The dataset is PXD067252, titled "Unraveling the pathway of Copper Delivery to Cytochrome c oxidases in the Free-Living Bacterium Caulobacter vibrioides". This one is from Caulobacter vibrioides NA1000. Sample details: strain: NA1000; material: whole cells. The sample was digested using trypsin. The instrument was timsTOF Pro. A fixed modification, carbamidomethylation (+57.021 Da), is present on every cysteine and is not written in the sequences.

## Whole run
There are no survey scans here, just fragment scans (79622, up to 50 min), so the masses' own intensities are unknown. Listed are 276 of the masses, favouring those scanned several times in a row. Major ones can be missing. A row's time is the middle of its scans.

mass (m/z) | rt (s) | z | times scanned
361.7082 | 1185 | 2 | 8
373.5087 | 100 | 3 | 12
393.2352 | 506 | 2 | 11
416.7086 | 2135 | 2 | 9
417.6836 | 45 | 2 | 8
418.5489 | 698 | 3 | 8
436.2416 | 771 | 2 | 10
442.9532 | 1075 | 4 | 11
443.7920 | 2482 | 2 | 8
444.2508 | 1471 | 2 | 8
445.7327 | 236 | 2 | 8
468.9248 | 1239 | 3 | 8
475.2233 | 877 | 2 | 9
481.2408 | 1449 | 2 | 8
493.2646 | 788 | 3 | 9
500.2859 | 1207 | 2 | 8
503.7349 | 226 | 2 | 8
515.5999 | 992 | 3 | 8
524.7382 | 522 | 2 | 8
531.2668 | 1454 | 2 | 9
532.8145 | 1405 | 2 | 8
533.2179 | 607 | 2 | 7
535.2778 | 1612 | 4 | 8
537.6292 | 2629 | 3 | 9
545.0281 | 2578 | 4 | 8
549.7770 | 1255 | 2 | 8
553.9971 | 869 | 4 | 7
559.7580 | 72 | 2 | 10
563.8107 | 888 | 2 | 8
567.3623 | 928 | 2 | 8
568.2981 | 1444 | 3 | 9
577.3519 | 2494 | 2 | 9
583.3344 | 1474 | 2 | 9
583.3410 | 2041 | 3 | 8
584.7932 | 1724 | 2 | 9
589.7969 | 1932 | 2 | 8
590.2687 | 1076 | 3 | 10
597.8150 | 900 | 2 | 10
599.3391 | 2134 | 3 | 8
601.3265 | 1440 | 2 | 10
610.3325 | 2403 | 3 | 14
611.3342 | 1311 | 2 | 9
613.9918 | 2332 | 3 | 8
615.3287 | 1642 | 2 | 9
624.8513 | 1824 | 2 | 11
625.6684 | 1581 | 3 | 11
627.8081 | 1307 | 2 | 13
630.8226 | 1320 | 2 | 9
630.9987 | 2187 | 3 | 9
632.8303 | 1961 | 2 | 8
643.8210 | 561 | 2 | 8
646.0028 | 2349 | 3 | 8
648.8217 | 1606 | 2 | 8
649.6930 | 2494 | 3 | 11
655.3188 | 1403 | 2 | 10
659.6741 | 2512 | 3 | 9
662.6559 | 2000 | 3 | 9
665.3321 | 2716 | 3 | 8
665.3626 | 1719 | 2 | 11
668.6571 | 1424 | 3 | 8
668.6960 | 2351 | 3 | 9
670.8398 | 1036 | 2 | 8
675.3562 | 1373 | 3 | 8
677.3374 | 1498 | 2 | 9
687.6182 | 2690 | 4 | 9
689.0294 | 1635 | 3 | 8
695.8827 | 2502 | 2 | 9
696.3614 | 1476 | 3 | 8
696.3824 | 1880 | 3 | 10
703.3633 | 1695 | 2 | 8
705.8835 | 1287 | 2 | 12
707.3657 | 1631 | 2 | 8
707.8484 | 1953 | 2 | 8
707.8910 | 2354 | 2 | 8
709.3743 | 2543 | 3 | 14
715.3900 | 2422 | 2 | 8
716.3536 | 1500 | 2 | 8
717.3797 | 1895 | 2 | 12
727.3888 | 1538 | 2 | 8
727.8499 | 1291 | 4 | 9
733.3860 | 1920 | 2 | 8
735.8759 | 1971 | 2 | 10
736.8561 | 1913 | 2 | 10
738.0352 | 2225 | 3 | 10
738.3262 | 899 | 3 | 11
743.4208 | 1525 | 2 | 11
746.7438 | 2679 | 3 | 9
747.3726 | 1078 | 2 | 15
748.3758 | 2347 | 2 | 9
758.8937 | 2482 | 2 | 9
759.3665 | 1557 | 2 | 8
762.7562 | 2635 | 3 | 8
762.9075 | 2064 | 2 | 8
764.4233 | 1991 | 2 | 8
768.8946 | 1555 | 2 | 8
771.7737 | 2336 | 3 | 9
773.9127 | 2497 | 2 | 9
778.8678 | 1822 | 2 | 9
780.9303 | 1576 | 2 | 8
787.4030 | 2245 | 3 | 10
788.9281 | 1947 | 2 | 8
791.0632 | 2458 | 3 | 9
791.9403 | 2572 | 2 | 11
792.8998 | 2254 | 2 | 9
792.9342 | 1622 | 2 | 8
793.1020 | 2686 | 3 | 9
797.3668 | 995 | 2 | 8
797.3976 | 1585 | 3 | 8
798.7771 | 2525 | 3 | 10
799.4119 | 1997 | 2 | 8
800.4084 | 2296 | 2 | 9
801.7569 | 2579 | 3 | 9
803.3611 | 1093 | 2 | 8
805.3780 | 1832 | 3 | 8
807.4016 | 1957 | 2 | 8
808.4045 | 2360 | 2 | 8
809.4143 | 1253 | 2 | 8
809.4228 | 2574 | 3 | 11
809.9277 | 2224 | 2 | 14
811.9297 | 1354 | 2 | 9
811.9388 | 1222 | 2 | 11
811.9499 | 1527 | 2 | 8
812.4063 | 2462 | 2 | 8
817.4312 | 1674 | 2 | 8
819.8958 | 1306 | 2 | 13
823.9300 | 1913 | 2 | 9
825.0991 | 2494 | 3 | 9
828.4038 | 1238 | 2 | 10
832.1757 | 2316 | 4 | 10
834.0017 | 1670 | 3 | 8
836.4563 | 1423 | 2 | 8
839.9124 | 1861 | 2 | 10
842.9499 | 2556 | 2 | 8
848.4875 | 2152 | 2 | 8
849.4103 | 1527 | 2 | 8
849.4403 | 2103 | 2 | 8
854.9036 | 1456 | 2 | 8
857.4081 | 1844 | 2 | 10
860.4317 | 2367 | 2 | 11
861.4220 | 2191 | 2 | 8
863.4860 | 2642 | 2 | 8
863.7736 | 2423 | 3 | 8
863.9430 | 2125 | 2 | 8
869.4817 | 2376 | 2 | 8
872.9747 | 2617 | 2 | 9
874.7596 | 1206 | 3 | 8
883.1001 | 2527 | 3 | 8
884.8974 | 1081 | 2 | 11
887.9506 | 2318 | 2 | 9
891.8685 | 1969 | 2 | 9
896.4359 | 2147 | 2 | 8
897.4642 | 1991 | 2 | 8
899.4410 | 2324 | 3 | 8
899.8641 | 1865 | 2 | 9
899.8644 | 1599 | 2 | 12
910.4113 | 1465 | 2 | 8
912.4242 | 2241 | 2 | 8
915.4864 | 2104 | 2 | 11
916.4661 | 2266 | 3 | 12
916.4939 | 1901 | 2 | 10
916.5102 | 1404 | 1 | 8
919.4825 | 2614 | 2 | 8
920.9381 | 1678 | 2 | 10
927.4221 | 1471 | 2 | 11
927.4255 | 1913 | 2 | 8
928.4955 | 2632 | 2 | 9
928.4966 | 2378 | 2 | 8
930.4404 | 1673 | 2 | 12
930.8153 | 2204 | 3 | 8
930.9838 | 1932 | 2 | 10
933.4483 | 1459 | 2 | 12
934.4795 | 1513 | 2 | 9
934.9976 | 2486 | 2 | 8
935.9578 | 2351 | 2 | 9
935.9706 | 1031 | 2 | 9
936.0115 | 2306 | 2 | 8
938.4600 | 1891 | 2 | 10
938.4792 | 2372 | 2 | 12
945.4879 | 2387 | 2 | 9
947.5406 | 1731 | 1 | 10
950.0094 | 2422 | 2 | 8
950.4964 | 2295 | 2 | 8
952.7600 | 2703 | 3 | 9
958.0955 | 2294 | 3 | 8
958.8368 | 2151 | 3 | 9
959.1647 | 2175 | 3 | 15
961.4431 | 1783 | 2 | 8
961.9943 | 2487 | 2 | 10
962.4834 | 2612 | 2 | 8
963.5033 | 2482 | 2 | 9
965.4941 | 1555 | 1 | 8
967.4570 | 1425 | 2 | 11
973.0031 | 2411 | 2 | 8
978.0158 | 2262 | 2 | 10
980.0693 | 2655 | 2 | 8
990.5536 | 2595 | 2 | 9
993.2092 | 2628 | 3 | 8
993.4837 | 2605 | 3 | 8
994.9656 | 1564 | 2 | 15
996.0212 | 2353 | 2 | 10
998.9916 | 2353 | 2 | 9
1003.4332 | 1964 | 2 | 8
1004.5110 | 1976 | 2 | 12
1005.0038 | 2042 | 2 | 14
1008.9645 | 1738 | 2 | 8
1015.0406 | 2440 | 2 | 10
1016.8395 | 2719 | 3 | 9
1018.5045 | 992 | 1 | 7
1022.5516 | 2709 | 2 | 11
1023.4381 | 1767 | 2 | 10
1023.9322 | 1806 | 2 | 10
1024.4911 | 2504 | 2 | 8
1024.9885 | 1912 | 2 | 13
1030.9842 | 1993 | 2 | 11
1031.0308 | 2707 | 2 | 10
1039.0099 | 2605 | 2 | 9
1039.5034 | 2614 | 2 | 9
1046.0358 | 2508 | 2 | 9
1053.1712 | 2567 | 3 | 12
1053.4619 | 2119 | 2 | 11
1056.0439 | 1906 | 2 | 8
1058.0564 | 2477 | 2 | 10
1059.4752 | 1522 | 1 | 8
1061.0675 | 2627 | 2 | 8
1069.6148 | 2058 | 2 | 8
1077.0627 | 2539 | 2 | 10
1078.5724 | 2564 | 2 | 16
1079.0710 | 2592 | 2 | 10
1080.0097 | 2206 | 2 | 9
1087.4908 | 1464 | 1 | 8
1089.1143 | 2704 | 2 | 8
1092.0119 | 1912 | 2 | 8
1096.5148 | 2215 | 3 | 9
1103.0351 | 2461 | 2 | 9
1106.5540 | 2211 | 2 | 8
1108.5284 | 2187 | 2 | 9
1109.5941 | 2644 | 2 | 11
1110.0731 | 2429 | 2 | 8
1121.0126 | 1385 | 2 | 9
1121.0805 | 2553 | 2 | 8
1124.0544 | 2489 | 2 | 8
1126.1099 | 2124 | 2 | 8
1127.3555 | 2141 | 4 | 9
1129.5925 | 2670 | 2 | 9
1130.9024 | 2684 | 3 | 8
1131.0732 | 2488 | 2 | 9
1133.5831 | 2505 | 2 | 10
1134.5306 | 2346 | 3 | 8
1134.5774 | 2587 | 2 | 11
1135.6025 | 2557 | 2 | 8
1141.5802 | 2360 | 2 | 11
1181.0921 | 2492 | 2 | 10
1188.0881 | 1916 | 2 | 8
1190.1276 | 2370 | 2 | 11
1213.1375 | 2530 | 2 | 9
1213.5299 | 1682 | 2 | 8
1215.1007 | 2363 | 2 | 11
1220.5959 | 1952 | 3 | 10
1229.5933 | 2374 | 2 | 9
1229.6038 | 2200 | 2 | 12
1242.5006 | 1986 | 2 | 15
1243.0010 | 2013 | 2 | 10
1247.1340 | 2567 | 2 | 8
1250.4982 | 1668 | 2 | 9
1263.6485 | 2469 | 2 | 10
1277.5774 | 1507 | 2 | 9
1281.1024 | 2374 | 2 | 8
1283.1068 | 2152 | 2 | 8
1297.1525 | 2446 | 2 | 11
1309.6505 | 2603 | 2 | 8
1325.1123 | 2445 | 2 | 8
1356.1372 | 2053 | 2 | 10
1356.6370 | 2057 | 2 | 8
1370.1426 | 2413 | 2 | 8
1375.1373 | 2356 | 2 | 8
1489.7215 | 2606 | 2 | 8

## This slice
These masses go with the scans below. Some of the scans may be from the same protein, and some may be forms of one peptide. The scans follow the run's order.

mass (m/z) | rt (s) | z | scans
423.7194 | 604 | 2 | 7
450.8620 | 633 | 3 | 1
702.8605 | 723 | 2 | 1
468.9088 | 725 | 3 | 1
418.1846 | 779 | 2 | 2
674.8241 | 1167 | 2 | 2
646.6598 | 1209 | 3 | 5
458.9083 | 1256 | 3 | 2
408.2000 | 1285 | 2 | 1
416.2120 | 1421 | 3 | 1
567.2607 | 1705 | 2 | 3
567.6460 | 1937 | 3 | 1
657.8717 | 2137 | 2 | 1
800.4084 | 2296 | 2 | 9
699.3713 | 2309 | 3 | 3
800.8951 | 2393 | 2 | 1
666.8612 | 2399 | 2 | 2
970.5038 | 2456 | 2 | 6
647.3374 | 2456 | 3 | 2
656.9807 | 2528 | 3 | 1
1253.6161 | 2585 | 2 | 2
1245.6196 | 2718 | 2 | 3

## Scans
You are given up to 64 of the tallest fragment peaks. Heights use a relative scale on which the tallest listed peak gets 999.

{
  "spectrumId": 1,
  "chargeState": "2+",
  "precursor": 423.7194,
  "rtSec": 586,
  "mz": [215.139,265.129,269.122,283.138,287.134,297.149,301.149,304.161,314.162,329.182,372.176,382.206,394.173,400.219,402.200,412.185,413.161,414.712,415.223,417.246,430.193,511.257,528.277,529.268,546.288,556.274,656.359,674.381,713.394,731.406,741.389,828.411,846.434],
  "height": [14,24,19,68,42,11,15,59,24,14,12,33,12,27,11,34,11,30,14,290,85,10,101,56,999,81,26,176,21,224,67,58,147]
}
Sequences that fit:
1. DGKEIER: secure, 99%
Source protein: Large ribosomal subunit assembly factor BipA (bipA, A0A0H3C6J8)
Assigned peaks: y(4) = 546.288; y(3) = 417.246; y(6) = 731.406; y(5) = 674.381; p = 846.434; y(4)-H2O = 528.277; b(4) = 430.193; b(3)-H2O = 283.138; y(2) = 304.161; y(4)-NH3 = 529.268; y(2)-NH3 = 287.134; b(4)-H2O = 412.185; p-H2O++ = 414.712; y(3)-NH3 = 400.219; y(6)-H2O = 713.394; b(3) = 301.149; y(5)-NH3++ = 329.182; int. EIE = 372.176; b(4)-NH3 = 413.161; a(4) = 402.200

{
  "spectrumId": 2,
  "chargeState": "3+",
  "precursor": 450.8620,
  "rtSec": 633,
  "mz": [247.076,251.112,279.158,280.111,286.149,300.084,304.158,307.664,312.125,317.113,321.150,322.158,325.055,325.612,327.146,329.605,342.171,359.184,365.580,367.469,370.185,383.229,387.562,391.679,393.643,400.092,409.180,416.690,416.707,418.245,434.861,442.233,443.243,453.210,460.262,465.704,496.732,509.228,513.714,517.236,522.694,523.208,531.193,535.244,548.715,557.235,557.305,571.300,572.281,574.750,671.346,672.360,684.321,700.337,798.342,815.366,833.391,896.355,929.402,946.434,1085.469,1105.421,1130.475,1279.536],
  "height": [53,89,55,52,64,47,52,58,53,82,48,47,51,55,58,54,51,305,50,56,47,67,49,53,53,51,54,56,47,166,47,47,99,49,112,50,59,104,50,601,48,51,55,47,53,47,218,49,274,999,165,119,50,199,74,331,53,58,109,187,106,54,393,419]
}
Sequences that fit:
1. AMDSNDQERER: secure, 99%
Source protein: Large ribosomal subunit assembly factor BipA (bipA, A0A0H3C6J8)
Assigned peaks: y(9)++ = 574.750; y(8)++ = 517.236; y(10) = 1279.536; y(9)-H2O = 1130.475; y(6)-NH3 = 815.366; y(5)++ = 359.184; y(4)-NH3 = 572.281; y(5)-NH3 = 700.337; y(7) = 946.434; y(3) = 460.262; y(7)-NH3 = 929.402; y(2)-H2O = 286.149; int. MD = 247.076; y(2) = 304.158; y(4)-H2O = 571.300

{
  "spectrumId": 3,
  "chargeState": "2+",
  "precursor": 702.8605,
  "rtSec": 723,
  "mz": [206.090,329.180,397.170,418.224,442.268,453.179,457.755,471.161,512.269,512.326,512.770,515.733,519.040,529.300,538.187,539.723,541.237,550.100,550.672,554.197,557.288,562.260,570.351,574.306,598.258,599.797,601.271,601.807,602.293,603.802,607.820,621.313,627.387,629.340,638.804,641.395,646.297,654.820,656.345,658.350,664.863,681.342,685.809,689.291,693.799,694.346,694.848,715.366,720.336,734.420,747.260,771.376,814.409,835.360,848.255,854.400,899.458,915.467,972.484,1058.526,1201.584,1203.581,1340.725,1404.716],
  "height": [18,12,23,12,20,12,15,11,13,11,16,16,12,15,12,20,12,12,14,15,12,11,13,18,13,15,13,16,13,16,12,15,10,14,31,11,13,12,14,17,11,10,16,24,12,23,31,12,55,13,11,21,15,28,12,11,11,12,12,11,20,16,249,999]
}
Sequences that fit:
1. KAELKDM(ox)GPSGAGK: probable, 90%
Source protein: Large ribosomal subunit assembly factor BipA (bipA, A0A0H3C6J8)
Assigned peaks: p = 1404.716; y(8) = 720.336; y(13)++ = 638.804; p-NH3++ isotope = 694.848; y(9) = 835.360; p-NH3++ = 694.346; b(4) = 442.268; b(12) = 1201.584; b(7)-H2O = 814.409; b(5) = 570.351; b(3) = 329.180; y(11)-H2O = 1058.526; y(10)-CH4SO = 899.458

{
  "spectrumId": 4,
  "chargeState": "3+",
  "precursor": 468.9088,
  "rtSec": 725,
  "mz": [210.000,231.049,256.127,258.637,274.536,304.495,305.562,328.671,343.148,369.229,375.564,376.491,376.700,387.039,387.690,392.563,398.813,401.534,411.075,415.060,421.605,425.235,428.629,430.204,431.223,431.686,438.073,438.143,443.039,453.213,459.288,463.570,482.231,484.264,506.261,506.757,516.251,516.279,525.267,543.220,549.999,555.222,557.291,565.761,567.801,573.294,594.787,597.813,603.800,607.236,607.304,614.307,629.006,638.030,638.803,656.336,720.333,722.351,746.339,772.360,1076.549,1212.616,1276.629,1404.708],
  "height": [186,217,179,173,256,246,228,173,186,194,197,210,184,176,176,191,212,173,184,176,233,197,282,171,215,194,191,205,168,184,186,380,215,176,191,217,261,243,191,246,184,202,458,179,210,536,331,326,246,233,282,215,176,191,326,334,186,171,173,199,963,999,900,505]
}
Sequences that fit:
1. KAELKDM(ox)GPSGAGK: probable, 90%
Source protein: Large ribosomal subunit assembly factor BipA (bipA, A0A0H3C6J8)
Assigned peaks: y(13)-CH4SO = 1212.616; y(11) = 1076.549; y(13) = 1276.629; y(7) = 573.294; p = 1404.708; y(8)-CH4SO = 656.336; y(12)-NH3++ = 594.787; y(13)++ = 638.803; y(6) = 516.279; y(10)++ = 482.231; b(4)-NH3 = 425.235; y(8) = 720.333

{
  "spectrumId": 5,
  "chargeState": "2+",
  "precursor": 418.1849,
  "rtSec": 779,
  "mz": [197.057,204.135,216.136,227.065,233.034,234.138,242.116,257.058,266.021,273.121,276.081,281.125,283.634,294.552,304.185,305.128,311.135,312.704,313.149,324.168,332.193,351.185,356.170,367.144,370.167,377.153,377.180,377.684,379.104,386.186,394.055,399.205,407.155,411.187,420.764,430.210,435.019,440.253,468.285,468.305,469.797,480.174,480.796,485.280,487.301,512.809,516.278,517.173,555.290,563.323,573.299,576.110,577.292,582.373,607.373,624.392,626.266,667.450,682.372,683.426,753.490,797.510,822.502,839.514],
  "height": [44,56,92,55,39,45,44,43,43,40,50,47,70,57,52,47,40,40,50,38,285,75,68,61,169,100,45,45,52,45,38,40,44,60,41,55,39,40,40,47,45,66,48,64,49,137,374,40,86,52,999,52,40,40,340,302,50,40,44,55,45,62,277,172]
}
Sequences that fit:
1. DM(ox)GPSGAGK: secure, 99%
Source protein: Large ribosomal subunit assembly factor BipA (bipA, A0A0H3C6J8)
Assigned peaks: y(7) = 573.299; y(6) = 516.278; y(4) = 332.193; y(7)-H2O = 555.290; y(2) = 204.135; int. PSGA = 313.149; p-CH4SO++ = 386.186; int. SGAG = 273.121

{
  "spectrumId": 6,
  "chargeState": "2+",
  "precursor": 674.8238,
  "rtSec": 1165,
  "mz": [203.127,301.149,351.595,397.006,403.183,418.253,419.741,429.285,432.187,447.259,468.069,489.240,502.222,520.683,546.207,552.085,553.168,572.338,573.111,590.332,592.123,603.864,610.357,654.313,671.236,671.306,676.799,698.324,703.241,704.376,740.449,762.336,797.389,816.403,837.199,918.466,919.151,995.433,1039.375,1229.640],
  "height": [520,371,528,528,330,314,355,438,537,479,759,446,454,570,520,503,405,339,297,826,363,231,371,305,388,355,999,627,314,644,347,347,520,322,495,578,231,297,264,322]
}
Sequences that fit:
1. SDDLDVNPM(ox)KAK: probable, 90%
Source protein: Large ribosomal subunit assembly factor BipA (bipA, A0A0H3C6J8)
Assigned peaks: y(5) = 590.332; y(6) = 704.376; y(8) = 918.466; b(5) = 546.207; y(4)-CH4SO = 429.285

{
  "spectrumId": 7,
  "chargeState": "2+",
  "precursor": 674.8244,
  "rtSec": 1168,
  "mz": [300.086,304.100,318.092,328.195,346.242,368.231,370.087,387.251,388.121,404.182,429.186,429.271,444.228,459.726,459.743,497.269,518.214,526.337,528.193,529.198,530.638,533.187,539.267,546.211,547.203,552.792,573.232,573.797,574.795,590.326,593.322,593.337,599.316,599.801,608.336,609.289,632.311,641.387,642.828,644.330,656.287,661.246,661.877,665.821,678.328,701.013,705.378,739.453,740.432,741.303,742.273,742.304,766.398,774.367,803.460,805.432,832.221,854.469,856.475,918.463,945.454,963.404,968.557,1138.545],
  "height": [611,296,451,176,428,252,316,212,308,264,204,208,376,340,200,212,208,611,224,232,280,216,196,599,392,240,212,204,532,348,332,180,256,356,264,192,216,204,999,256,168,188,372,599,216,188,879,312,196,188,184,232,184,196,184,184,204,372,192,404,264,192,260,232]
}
The same precursor as scan 6 and at about the same time. The peaks in common include scan 6's b(5), y(5) and y(8).
Sequences that fit:
1. SDDLDVNPM(ox)KAK: secure, 99%
Source protein: Large ribosomal subunit assembly factor BipA (bipA, A0A0H3C6J8)
Assigned peaks: p-CH4SO++ = 642.828; b(3)-H2O = 300.086; y(5)-CH4SO = 526.337; b(5) = 546.211; p-H2O++ = 665.821; b(3) = 318.092; y(3) = 346.242; y(8) = 918.463; int. PM(ox)KA = 444.228; y(8)-CH4SO = 854.469; y(5) = 590.326; b(7)-NH3 = 742.304; b(11)-CH4SO = 1138.545; b(5)-H2O = 528.193; y(10)++ = 573.797; y(8)++ = 459.743; b(7)-H2O = 741.303; y(7) = 803.460

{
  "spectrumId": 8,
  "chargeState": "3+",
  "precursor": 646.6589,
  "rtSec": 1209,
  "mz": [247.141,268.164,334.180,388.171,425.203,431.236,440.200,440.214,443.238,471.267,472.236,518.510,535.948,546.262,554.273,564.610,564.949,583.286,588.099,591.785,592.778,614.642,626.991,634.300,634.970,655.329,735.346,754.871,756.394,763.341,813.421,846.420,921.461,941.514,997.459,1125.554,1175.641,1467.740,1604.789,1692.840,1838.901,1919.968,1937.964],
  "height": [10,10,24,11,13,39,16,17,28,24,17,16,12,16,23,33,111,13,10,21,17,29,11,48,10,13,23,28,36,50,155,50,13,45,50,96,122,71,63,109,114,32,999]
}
Sequences that fit:
1. VFSHYEPHKGPIDQQR: secure, 99%
Source protein: Large ribosomal subunit assembly factor BipA (bipA, A0A0H3C6J8)
Assigned peaks: p = 1937.964; y(7) = 813.421; y(10) = 1175.641; y(15) = 1838.901; b(9) = 1125.554; y(12) = 1467.740; y(13) = 1604.789; y(14)++ = 846.420; b(8) = 997.459; b(6) = 763.341; b(5) = 634.300; y(8) = 941.514; y(3) = 431.236; y(6) = 756.394; y(14)+++ = 564.610; b(3) = 334.180; y(8)++ = 471.267; a(6) = 735.346; b(9)-H2O++ = 554.273; b(10)++ = 591.785; y(4) = 546.262; b(10)-NH3++ = 583.286; int. GPI = 268.164; b(2) = 247.141

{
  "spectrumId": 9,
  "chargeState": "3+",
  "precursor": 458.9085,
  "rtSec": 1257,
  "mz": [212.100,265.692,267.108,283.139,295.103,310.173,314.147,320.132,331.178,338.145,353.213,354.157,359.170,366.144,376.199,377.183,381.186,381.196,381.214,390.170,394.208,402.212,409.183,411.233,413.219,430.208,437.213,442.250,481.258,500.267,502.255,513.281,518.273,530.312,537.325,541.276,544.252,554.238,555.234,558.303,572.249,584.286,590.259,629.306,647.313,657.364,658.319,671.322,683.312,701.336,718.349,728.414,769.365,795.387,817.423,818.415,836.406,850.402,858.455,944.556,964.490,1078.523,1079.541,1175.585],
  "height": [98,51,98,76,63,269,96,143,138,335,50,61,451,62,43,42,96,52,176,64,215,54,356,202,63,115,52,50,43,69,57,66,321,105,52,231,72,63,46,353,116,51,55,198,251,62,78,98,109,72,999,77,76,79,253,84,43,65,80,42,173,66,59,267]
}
Sequences that fit:
1. KAPNFVAEHAYK: secure, 99%
Source protein: Arginine--tRNA ligase (argS, B8H4W0)
Assigned peaks: y(6) = 718.349; int. PNF = 359.170; int. AEHA = 409.183; b(5) = 558.303; int. AEH = 338.145; y(4) = 518.273; y(2) = 310.173; y(10) = 1175.585; y(7) = 817.423; y(5) = 647.313; b(5)-NH3 = 541.276; b(4)-NH3 = 394.208; b(4) = 411.233; y(5)-H2O = 629.306; y(3) = 381.214; y(8) = 964.490; int. APNF = 430.208; a(5) = 530.312; int. EH = 267.108; int. PNFVAE = 658.319; b(7) = 728.414; int. APN = 283.139; y(6)-NH3 = 701.336; y(9) = 1078.523; b(6) = 657.364; int. VAEH = 437.213

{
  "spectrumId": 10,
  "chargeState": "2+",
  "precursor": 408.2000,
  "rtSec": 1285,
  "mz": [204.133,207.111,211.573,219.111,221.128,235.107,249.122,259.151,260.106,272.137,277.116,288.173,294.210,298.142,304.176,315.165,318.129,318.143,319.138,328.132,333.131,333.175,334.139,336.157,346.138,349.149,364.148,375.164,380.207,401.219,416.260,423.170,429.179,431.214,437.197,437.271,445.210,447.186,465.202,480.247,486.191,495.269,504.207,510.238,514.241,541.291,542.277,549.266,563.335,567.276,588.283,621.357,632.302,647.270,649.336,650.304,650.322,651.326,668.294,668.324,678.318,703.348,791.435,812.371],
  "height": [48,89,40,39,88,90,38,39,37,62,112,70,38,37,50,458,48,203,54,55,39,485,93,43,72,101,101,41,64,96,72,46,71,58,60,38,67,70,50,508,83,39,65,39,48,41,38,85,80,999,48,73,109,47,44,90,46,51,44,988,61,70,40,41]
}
Sequences that fit:
1. FTSFEGK: secure, 99%
Source protein: Arginine--tRNA ligase (argS, B8H4W0)
Assigned peaks: y(5) = 567.276; y(6) = 668.324; y(4) = 480.247; y(3) = 333.175; y(3)-H2O = 315.165; b(3)-H2O = 318.143; int. FE = 277.116; int. SFE = 364.148; int. FEG = 334.139; int. SF = 235.107; int. SF-CO = 207.111; a(2) = 221.128; y(5)-H2O = 549.266; int. SFE-H2O = 346.138; y(2) = 204.133; y(6)-H2O = 650.322; b(3) = 336.157; b(2) = 249.122

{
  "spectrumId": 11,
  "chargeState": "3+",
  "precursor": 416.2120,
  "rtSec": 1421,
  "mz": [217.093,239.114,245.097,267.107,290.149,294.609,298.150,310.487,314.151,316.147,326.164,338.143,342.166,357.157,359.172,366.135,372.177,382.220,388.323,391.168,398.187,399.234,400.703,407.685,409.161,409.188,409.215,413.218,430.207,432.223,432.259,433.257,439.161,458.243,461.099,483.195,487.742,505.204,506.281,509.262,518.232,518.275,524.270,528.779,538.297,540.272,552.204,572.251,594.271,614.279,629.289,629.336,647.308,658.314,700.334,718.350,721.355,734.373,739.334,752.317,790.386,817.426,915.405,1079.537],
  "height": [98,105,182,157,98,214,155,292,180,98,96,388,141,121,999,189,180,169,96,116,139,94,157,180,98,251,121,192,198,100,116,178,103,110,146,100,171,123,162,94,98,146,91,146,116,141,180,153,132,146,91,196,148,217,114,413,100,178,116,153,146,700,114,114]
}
Relative to scan 9, the neutral mass is about 128.09 Da lighter. The peaks in common include scan 9's y(4), y(5), y(6) and y(7). Moved by the same mass: that scan's b(5) to 430.207 (b(4) here).
Sequences that fit:
1. APNFVAEHAYK: probable, 90%
Source protein: Arginine--tRNA ligase (argS, B8H4W0)
Assigned peaks: y(7) = 817.426; y(6) = 718.350; b(4) = 430.207; y(7)-NH3++ = 400.703; y(5) = 647.308; y(4) = 518.275; y(7)++ = 409.215; y(6)-H2O = 700.334

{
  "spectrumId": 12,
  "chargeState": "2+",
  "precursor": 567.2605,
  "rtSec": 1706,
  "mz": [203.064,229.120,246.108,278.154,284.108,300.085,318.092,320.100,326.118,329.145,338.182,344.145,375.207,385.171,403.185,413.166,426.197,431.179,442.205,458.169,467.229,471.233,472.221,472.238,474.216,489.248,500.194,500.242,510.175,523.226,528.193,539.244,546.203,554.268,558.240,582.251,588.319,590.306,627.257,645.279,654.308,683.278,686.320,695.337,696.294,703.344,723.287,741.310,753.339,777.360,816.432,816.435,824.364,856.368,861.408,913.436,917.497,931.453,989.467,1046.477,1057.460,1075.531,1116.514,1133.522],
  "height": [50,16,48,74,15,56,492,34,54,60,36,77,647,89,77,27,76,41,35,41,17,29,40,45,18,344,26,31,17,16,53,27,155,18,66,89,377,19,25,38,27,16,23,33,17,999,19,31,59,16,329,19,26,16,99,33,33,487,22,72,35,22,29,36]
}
Against scan 6, this peptide measures about 215.13 Da lighter. The peaks in common include scan 6's b(5). Moved by the same mass: scan 6's y(5) to 375.207 (y(3) here), y(6) to 489.248 (y(4) here), y(8) to 703.344 (y(6) here).
Sequences that fit:
1. SDDLDVNPMK: secure, 99%
Source protein: Large ribosomal subunit assembly factor BipA (bipA, A0A0H3C6J8)
Assigned peaks: y(6) = 703.344; y(3) = 375.207; b(3) = 318.092; y(8) = 931.453; y(5) = 588.319; y(4) = 489.248; y(7) = 816.432; b(5) = 546.203; a(4) = 403.185; int. DDL = 344.145; int. DVNP = 426.197; y(2) = 278.154; y(9) = 1046.477; int. DVN = 329.145; b(3)-H2O = 300.085; b(5)-H2O = 528.193; b(2) = 203.064; b(4) = 431.179; y(4)-NH3 = 472.221; b(6) = 645.279; y(8)-H2O = 913.436; b(7)-H2O = 741.310; b(4)-H2O = 413.166; b(6)-H2O = 627.257; y(6)-NH3 = 686.320; int. DL = 229.120; b(8) = 856.368

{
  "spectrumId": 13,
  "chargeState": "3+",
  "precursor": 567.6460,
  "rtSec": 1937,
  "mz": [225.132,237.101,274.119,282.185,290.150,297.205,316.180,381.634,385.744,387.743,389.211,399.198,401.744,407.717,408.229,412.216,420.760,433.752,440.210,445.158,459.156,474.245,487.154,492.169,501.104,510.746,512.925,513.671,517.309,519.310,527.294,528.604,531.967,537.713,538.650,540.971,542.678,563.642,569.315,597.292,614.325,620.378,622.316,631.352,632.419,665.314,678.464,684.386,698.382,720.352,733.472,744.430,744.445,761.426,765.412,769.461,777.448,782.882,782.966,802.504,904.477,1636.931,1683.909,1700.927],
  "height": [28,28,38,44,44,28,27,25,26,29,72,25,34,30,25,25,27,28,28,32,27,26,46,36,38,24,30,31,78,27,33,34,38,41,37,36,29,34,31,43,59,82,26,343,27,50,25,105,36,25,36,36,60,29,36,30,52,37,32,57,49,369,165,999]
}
Sequences that fit:
1. M(ox)GLRPILCINKVDR: secure, 99%
Source protein: Large ribosomal subunit assembly factor BipA (bipA, A0A0H3C6J8)
Assigned peaks: p = 1700.927; y(5) = 631.352; b(6) = 684.386; y(4) = 517.309; y(3) = 389.211; y(5)-NH3 = 614.325; y(13)++ = 777.448; y(7) = 904.477; y(2) = 290.150; y(6) = 744.430; b(7)-CH4SO = 733.472; y(5)++ = 316.180; b(4) = 474.245

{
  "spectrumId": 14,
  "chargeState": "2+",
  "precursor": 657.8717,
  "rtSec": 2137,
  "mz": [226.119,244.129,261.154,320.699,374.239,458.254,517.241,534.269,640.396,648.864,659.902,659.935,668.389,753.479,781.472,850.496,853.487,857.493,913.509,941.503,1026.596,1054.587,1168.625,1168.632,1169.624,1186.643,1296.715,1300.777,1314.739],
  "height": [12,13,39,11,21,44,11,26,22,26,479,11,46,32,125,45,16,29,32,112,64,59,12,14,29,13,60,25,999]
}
Sequences that fit:
1. MGLRPILCINK: secure, 99%
Source protein: Large ribosomal subunit assembly factor BipA (bipA, A0A0H3C6J8)
Assigned peaks: p = 1314.739; b(7) = 781.472; b(8) = 941.503; a(9) = 1026.596; b(9) = 1054.587; b(6) = 668.389; b(4) = 458.254; y(2) = 261.154; a(7) = 753.479; a(8) = 913.509; y(7) = 857.493; y(4) = 534.269; p-H2O++ = 648.864; a(6) = 640.396; y(3) = 374.239; b(10) = 1168.632; y(2)-NH3 = 244.129; y(4)-NH3 = 517.241

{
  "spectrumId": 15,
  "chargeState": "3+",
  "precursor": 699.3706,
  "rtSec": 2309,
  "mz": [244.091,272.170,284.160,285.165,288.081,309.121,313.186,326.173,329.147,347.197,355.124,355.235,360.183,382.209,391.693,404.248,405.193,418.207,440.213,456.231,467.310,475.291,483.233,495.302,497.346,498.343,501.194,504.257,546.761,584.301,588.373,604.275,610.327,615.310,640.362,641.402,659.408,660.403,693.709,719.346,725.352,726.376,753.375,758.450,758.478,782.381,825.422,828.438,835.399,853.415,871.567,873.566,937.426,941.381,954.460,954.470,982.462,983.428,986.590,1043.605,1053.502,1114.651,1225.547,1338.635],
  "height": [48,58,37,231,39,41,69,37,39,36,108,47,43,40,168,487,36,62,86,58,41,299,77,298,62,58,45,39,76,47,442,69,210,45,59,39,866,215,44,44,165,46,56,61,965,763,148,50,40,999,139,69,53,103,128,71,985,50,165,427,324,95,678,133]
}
Sequences that fit:
1. RQPIDDGAEAGDIVAIAGLSK: secure, 99%
Source protein: Large ribosomal subunit assembly factor BipA (bipA, A0A0H3C6J8)
Assigned peaks: b(8) = 853.415; b(9) = 982.462; y(8) = 758.478; y(7) = 659.408; b(7) = 782.381; b(12) = 1225.547; y(4) = 404.248; y(6) = 588.373; y(11) = 1043.605; b(10) = 1053.502; y(5) = 475.291; b(4) = 495.302; b(2) = 285.165; b(5) = 610.327; b(7)++ = 391.693; b(6) = 725.352; y(10) = 986.590; a(8) = 825.422; y(9) = 871.567; b(13) = 1338.635; a(9) = 954.460; y(12) = 1114.651; b(11)-H2O++ = 546.761; b(12)-H2O++ = 604.275; int. AIAG = 313.186; b(8)-H2O++ = 418.207; int. DGA = 244.091; int. VAIA = 355.235; b(14)++ = 719.346; p-NH3+++ = 693.709; a(4) = 467.310; b(8)-H2O = 835.399; int. DDG = 288.081; int. GAEA = 329.147; y(7)-H2O = 641.402; int. PID = 326.173

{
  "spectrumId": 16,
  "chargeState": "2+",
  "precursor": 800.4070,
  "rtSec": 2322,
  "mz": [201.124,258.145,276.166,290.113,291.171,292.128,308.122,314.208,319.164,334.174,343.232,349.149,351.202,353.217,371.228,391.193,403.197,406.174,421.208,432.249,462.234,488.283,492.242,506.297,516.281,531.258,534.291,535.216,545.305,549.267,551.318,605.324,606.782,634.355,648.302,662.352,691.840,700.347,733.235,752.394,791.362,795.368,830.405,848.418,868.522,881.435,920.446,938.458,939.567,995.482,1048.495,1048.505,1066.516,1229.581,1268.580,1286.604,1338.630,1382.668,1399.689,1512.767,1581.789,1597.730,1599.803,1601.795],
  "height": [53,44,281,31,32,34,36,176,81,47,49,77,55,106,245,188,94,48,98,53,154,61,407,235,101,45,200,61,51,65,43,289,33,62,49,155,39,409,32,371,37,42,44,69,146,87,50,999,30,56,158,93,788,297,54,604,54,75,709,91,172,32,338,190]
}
Sequences that fit:
1. SLIGYQGEFLTDTR: secure, 99%
Source protein: Large ribosomal subunit assembly factor BipA (bipA, A0A0H3C6J8)
Assigned peaks: y(8) = 938.458; y(9) = 1066.516; y(12) = 1399.689; y(11) = 1286.604; y(12)++ = 700.347; y(4) = 492.242; y(6) = 752.394; p = 1599.803; y(10) = 1229.581; y(5) = 605.324; y(2) = 276.166; b(4) = 371.228; a(5) = 506.297; b(5) = 534.291; y(3) = 391.193; b(3) = 314.208; b(6) = 662.352; int. IGYQ = 462.234; b(4)-H2O = 353.217; b(5)-H2O = 516.281; y(9)-H2O = 1048.505; y(13) = 1512.767; y(7) = 881.435; int. GYQ = 349.149; y(12)-NH3 = 1382.668; b(8) = 848.418; a(6) = 634.355; b(9) = 995.482; y(11)-H2O = 1268.580; b(2) = 201.124; y(8)-H2O = 920.446; a(4) = 343.232; int. GYQG = 406.174; int. IGY = 334.174; b(8)-H2O = 830.405; y(12)-NH3++ = 691.840; int. YQ = 292.128; y(10)-NH3++ = 606.782

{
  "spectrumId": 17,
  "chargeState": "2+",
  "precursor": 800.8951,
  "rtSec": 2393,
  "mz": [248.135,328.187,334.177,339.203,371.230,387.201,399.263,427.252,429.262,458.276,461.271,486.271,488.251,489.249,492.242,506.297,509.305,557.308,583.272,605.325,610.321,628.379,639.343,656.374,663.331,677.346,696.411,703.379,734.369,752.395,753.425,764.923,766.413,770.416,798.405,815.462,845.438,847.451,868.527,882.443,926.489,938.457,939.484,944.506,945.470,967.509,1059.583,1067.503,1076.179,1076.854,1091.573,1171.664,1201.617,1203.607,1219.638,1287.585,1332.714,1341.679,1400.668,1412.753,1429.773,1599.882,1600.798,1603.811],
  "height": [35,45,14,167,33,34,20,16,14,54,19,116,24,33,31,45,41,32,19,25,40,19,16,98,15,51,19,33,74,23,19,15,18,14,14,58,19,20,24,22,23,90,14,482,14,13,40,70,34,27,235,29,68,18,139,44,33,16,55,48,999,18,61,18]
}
Relative to scan 16, the neutral mass is about 0.98 Da heavier. The peaks in common include that scan's b(4), y(4), y(5), y(6) and y(8). Shifted by that mass: that scan's b(6) to 663.331, y(9) to 1067.503, y(11) to 1287.585, y(12) to 1400.668.
Sequences that fit:
1. SLIGYQ(deam)GEFLTDTR: probable, 90%
Source protein: Large ribosomal subunit assembly factor BipA (bipA, A0A0H3C6J8)
Assigned peaks: y(8) = 938.457; y(9) = 1067.503; y(12) = 1400.668; y(11) = 1287.585; b(4) = 371.230; y(4) = 492.242; y(5) = 605.325; y(6) = 752.395; b(6) = 663.331

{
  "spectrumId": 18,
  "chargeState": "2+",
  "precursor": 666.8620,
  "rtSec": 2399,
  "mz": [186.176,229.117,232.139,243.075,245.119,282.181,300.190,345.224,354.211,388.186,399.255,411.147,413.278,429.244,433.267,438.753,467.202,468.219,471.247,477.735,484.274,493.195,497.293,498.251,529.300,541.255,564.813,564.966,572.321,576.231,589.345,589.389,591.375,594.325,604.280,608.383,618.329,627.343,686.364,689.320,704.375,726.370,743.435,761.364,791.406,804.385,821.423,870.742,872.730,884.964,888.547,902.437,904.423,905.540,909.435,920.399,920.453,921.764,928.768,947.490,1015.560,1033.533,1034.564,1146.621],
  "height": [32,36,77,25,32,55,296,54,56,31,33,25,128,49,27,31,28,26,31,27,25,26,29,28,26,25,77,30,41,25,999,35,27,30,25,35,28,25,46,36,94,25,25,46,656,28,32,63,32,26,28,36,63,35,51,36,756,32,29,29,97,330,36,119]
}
Sequences that fit:
1. SVLIESDPFLGR: secure, 99%
Source protein: Large ribosomal subunit assembly factor BipA (bipA, A0A0H3C6J8)
Assigned peaks: y(5) = 589.345; y(8) = 920.453; y(7) = 791.406; y(9) = 1033.533; b(3) = 300.190; b(4) = 413.278; y(10) = 1146.621; y(6) = 704.375; y(2) = 232.139; y(10)-H2O++ = 564.813; b(3)-H2O = 282.181; y(3) = 345.224; y(6)-H2O = 686.364; y(5)-NH3 = 572.321; y(8)-H2O = 902.437; b(7)-H2O = 726.370

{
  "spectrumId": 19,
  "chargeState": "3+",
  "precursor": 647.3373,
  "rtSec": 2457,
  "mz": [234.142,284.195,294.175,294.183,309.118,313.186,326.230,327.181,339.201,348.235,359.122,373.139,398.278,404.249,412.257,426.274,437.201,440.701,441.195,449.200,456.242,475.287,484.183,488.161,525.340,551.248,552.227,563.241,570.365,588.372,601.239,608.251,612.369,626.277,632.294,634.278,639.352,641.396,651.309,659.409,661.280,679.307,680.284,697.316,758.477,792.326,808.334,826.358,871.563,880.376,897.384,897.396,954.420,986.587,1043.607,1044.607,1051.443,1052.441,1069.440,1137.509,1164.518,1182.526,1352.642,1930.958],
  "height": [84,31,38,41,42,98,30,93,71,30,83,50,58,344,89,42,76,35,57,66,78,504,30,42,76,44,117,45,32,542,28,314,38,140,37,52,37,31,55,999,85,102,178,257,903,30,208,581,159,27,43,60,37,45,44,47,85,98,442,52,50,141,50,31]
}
Relative to scan 15, the neutral mass is about 156.10 Da lighter. Recurring here: scan 15's y(4), y(5), y(6), y(7), y(8), y(9), y(10) and y(11). Moved by the same mass: scan 15's b(4) to 339.201 (b(3) here), b(7) to 626.277 (b(6) here), b(8) to 697.316 (b(7) here), b(9) to 826.358 (b(8) here), b(10) to 897.396 (b(9) here).
Sequences that fit:
1. QPIDDGAEAGDIVAIAGLSK: secure, 99%
Source protein: Large ribosomal subunit assembly factor BipA (bipA, A0A0H3C6J8)
Assigned peaks: y(7) = 659.409; y(8) = 758.477; b(8) = 826.358; y(6) = 588.372; y(5) = 475.287; b(11) = 1069.440; y(4) = 404.249; b(7) = 697.316; b(7)-NH3 = 680.284; y(9) = 871.563; b(12) = 1182.526; b(6) = 626.277; b(5)-NH3 = 552.227; b(7)-H2O = 679.307; int. AIAG = 313.186; b(11)-H2O isotope = 1052.441; b(11)-H2O = 1051.443; y(2) = 234.142; int. DDGA = 359.122; b(4)-NH3 = 437.201; b(3) = 339.201; b(9) = 897.396; int. PIDD = 441.195; b(12)-H2O = 1164.518; b(14) = 1352.642; y(11) isotope = 1044.607; y(10) = 986.587; b(5)-H2O = 551.248; y(11) = 1043.607; b(10) = 954.420; y(6)-H2O = 570.365; y(7)-H2O = 641.396; int. IVA = 284.195; b(9)-NH3 = 880.376

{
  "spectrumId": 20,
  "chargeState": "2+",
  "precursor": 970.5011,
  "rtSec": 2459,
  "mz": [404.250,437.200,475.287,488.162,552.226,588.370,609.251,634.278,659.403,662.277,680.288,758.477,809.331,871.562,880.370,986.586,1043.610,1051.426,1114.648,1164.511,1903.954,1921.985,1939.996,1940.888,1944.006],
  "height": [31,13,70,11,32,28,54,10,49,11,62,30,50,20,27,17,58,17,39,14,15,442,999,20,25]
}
Same neutral mass as scan 19, at another charge and at about the same time. The peaks in common include scan 19's y(4), y(5), y(6), y(7), y(8), y(9), y(10) and y(11).
Sequences that fit:
1. QPIDDGAEAGDIVAIAGLSK: probable, 90%
Source protein: Large ribosomal subunit assembly factor BipA (bipA, A0A0H3C6J8)
Assigned peaks: p = 1939.996; y(5) = 475.287; b(7)-NH3 = 680.288; y(11) = 1043.610; b(6)-NH3 = 609.251; b(8)-NH3 = 809.331; y(7) = 659.403; y(12) = 1114.648; b(5)-NH3 = 552.226; y(4) = 404.250; y(8) = 758.477; y(6) = 588.370; b(9)-NH3 = 880.370; y(9) = 871.562; b(11)-H2O = 1051.426; y(10) = 986.586; b(12)-H2O = 1164.511; b(4)-NH3 = 437.200

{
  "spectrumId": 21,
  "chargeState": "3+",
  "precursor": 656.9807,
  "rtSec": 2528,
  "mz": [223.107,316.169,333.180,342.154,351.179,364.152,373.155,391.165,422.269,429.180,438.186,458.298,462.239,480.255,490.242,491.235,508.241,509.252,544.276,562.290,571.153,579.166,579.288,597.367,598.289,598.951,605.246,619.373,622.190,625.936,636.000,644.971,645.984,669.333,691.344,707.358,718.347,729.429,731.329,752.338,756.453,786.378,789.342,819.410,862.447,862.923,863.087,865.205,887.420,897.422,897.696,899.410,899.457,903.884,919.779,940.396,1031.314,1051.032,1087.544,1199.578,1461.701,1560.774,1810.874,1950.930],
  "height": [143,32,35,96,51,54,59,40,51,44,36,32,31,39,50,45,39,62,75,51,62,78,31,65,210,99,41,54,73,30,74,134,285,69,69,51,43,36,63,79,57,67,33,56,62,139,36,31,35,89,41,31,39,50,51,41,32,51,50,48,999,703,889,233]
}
Sequences that fit:
1. GTSYVFDLDRFTSFEGK: probable, 90%
Source protein: Arginine--tRNA ligase (argS, B8H4W0)
Assigned peaks: y(12) = 1461.701; y(15) = 1810.874; y(13) = 1560.774; y(15)-NH3++ = 897.422; b(7)-H2O = 752.338; int. SFE = 364.152; b(4)-H2O = 391.165; y(4) = 480.255; b(5) = 508.241; y(3) = 333.180; y(4)-H2O = 462.239

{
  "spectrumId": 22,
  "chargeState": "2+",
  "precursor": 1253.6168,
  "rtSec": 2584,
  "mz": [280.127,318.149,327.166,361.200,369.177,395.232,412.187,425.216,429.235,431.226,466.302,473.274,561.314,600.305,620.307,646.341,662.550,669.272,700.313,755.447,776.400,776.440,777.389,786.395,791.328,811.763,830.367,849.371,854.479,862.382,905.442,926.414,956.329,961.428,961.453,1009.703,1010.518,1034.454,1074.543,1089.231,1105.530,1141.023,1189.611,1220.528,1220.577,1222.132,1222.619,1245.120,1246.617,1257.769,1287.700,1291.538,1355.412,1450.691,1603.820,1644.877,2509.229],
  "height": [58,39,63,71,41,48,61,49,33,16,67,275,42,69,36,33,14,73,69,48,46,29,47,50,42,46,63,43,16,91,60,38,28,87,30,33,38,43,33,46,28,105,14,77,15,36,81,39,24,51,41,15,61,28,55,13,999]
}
Sequences that fit:
1. ILGM(ox)VDGCVLLVDAEEGVM(ox)PQTK: probable, 90%
Source protein: Large ribosomal subunit assembly factor BipA (bipA, A0A0H3C6J8)
Assigned peaks: y(4) = 473.274; b(8) = 862.382; y(11) = 1220.528; b(5)-CH4SO = 466.302; y(8) = 905.442; y(7) = 776.400; p-NH3++ = 1245.120; y(5) = 620.307; b(10) = 1074.543; b(9) = 961.453; y(10) = 1105.530; b(4) = 431.226; y(15) = 1644.877

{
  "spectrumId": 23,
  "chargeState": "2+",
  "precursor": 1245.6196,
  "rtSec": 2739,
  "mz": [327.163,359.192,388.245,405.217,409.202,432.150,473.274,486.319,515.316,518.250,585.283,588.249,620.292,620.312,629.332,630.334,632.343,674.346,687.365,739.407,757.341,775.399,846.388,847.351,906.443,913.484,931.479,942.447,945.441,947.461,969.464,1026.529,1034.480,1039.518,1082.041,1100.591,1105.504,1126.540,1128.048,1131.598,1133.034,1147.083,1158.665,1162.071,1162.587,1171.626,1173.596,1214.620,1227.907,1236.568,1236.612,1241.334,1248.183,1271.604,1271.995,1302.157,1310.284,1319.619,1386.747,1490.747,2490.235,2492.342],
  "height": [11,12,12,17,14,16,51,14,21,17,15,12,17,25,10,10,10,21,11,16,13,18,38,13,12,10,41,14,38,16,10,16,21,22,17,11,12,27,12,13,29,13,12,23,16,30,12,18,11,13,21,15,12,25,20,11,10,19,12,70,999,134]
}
Compared with scan 22, this peptide measures about 15.99 Da lighter. Shared peaks include that scan's y(4) and y(5). Moved by the same mass: scan 22's b(8) to 846.388, b(9) to 945.441.
Sequences that fit:
1. ILGMVDGCVLLVDAEEGVM(ox)PQTK: probable, 90%
Source protein: Large ribosomal subunit assembly factor BipA (bipA, A0A0H3C6J8)
Assigned peaks: p = 2490.235; y(4) = 473.274; b(8) = 846.388; b(9) = 945.441; b(11) = 1171.626; y(5) = 620.312; y(9) = 1034.480; p-H2O++ = 1236.612; y(12) = 1319.619; y(10) = 1105.504; y(3)-NH3 = 359.192; b(6) = 629.332

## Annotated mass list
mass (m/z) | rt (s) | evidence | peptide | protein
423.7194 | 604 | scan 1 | DGKEIER | bipA
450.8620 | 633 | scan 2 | AMDSNDQERER | bipA
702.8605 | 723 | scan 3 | KAELKDM(ox)GPSGAGK | bipA
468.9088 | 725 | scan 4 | KAELKDM(ox)GPSGAGK | bipA
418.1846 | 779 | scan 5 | DM(ox)GPSGAGK | bipA
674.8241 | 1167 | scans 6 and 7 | SDDLDVNPM(ox)KAK | bipA
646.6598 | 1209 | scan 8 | VFSHYEPHKGPIDQQR | bipA
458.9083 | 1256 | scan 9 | KAPNFVAEHAYK | argS
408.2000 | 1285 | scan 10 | FTSFEGK | argS
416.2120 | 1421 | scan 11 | APNFVAEHAYK | argS
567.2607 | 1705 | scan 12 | SDDLDVNPMK | bipA
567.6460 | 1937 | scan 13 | M(ox)GLRPILCINKVDR | bipA
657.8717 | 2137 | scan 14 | MGLRPILCINK | bipA
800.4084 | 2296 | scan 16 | SLIGYQGEFLTDTR | bipA
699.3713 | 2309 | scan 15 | RQPIDDGAEAGDIVAIAGLSK | bipA
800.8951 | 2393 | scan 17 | SLIGYQ(deam)GEFLTDTR | bipA
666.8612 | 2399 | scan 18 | SVLIESDPFLGR | bipA
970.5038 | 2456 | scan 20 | QPIDDGAEAGDIVAIAGLSK | bipA
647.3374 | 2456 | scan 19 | QPIDDGAEAGDIVAIAGLSK | bipA
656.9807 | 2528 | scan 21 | GTSYVFDLDRFTSFEGK | argS
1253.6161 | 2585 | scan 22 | ILGM(ox)VDGCVLLVDAEEGVM(ox)PQTK | bipA
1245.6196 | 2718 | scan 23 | ILGMVDGCVLLVDAEEGVM(ox)PQTK | bipA

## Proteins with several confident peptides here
- Scans 1, 2, 3, 4, 5, 6, 7, 8, 12, 13, 14, 15, 16, 17, 18, 19, 20, 22 and 23: 14 peptides of Large ribosomal subunit assembly factor BipA (bipA, A0A0H3C6J8). These scans cover residues 40-50, 90-112, 121-134, 213-224, 247-253, 267-287, 430-443, 454-467, 475-490 and 536-547 of its 610 residues.
- Scans 9, 10, 11 and 21: 4 peptides of Arginine--tRNA ligase (argS, B8H4W0). These scans cover residues 464-480 and 537-548 of its 600 residues.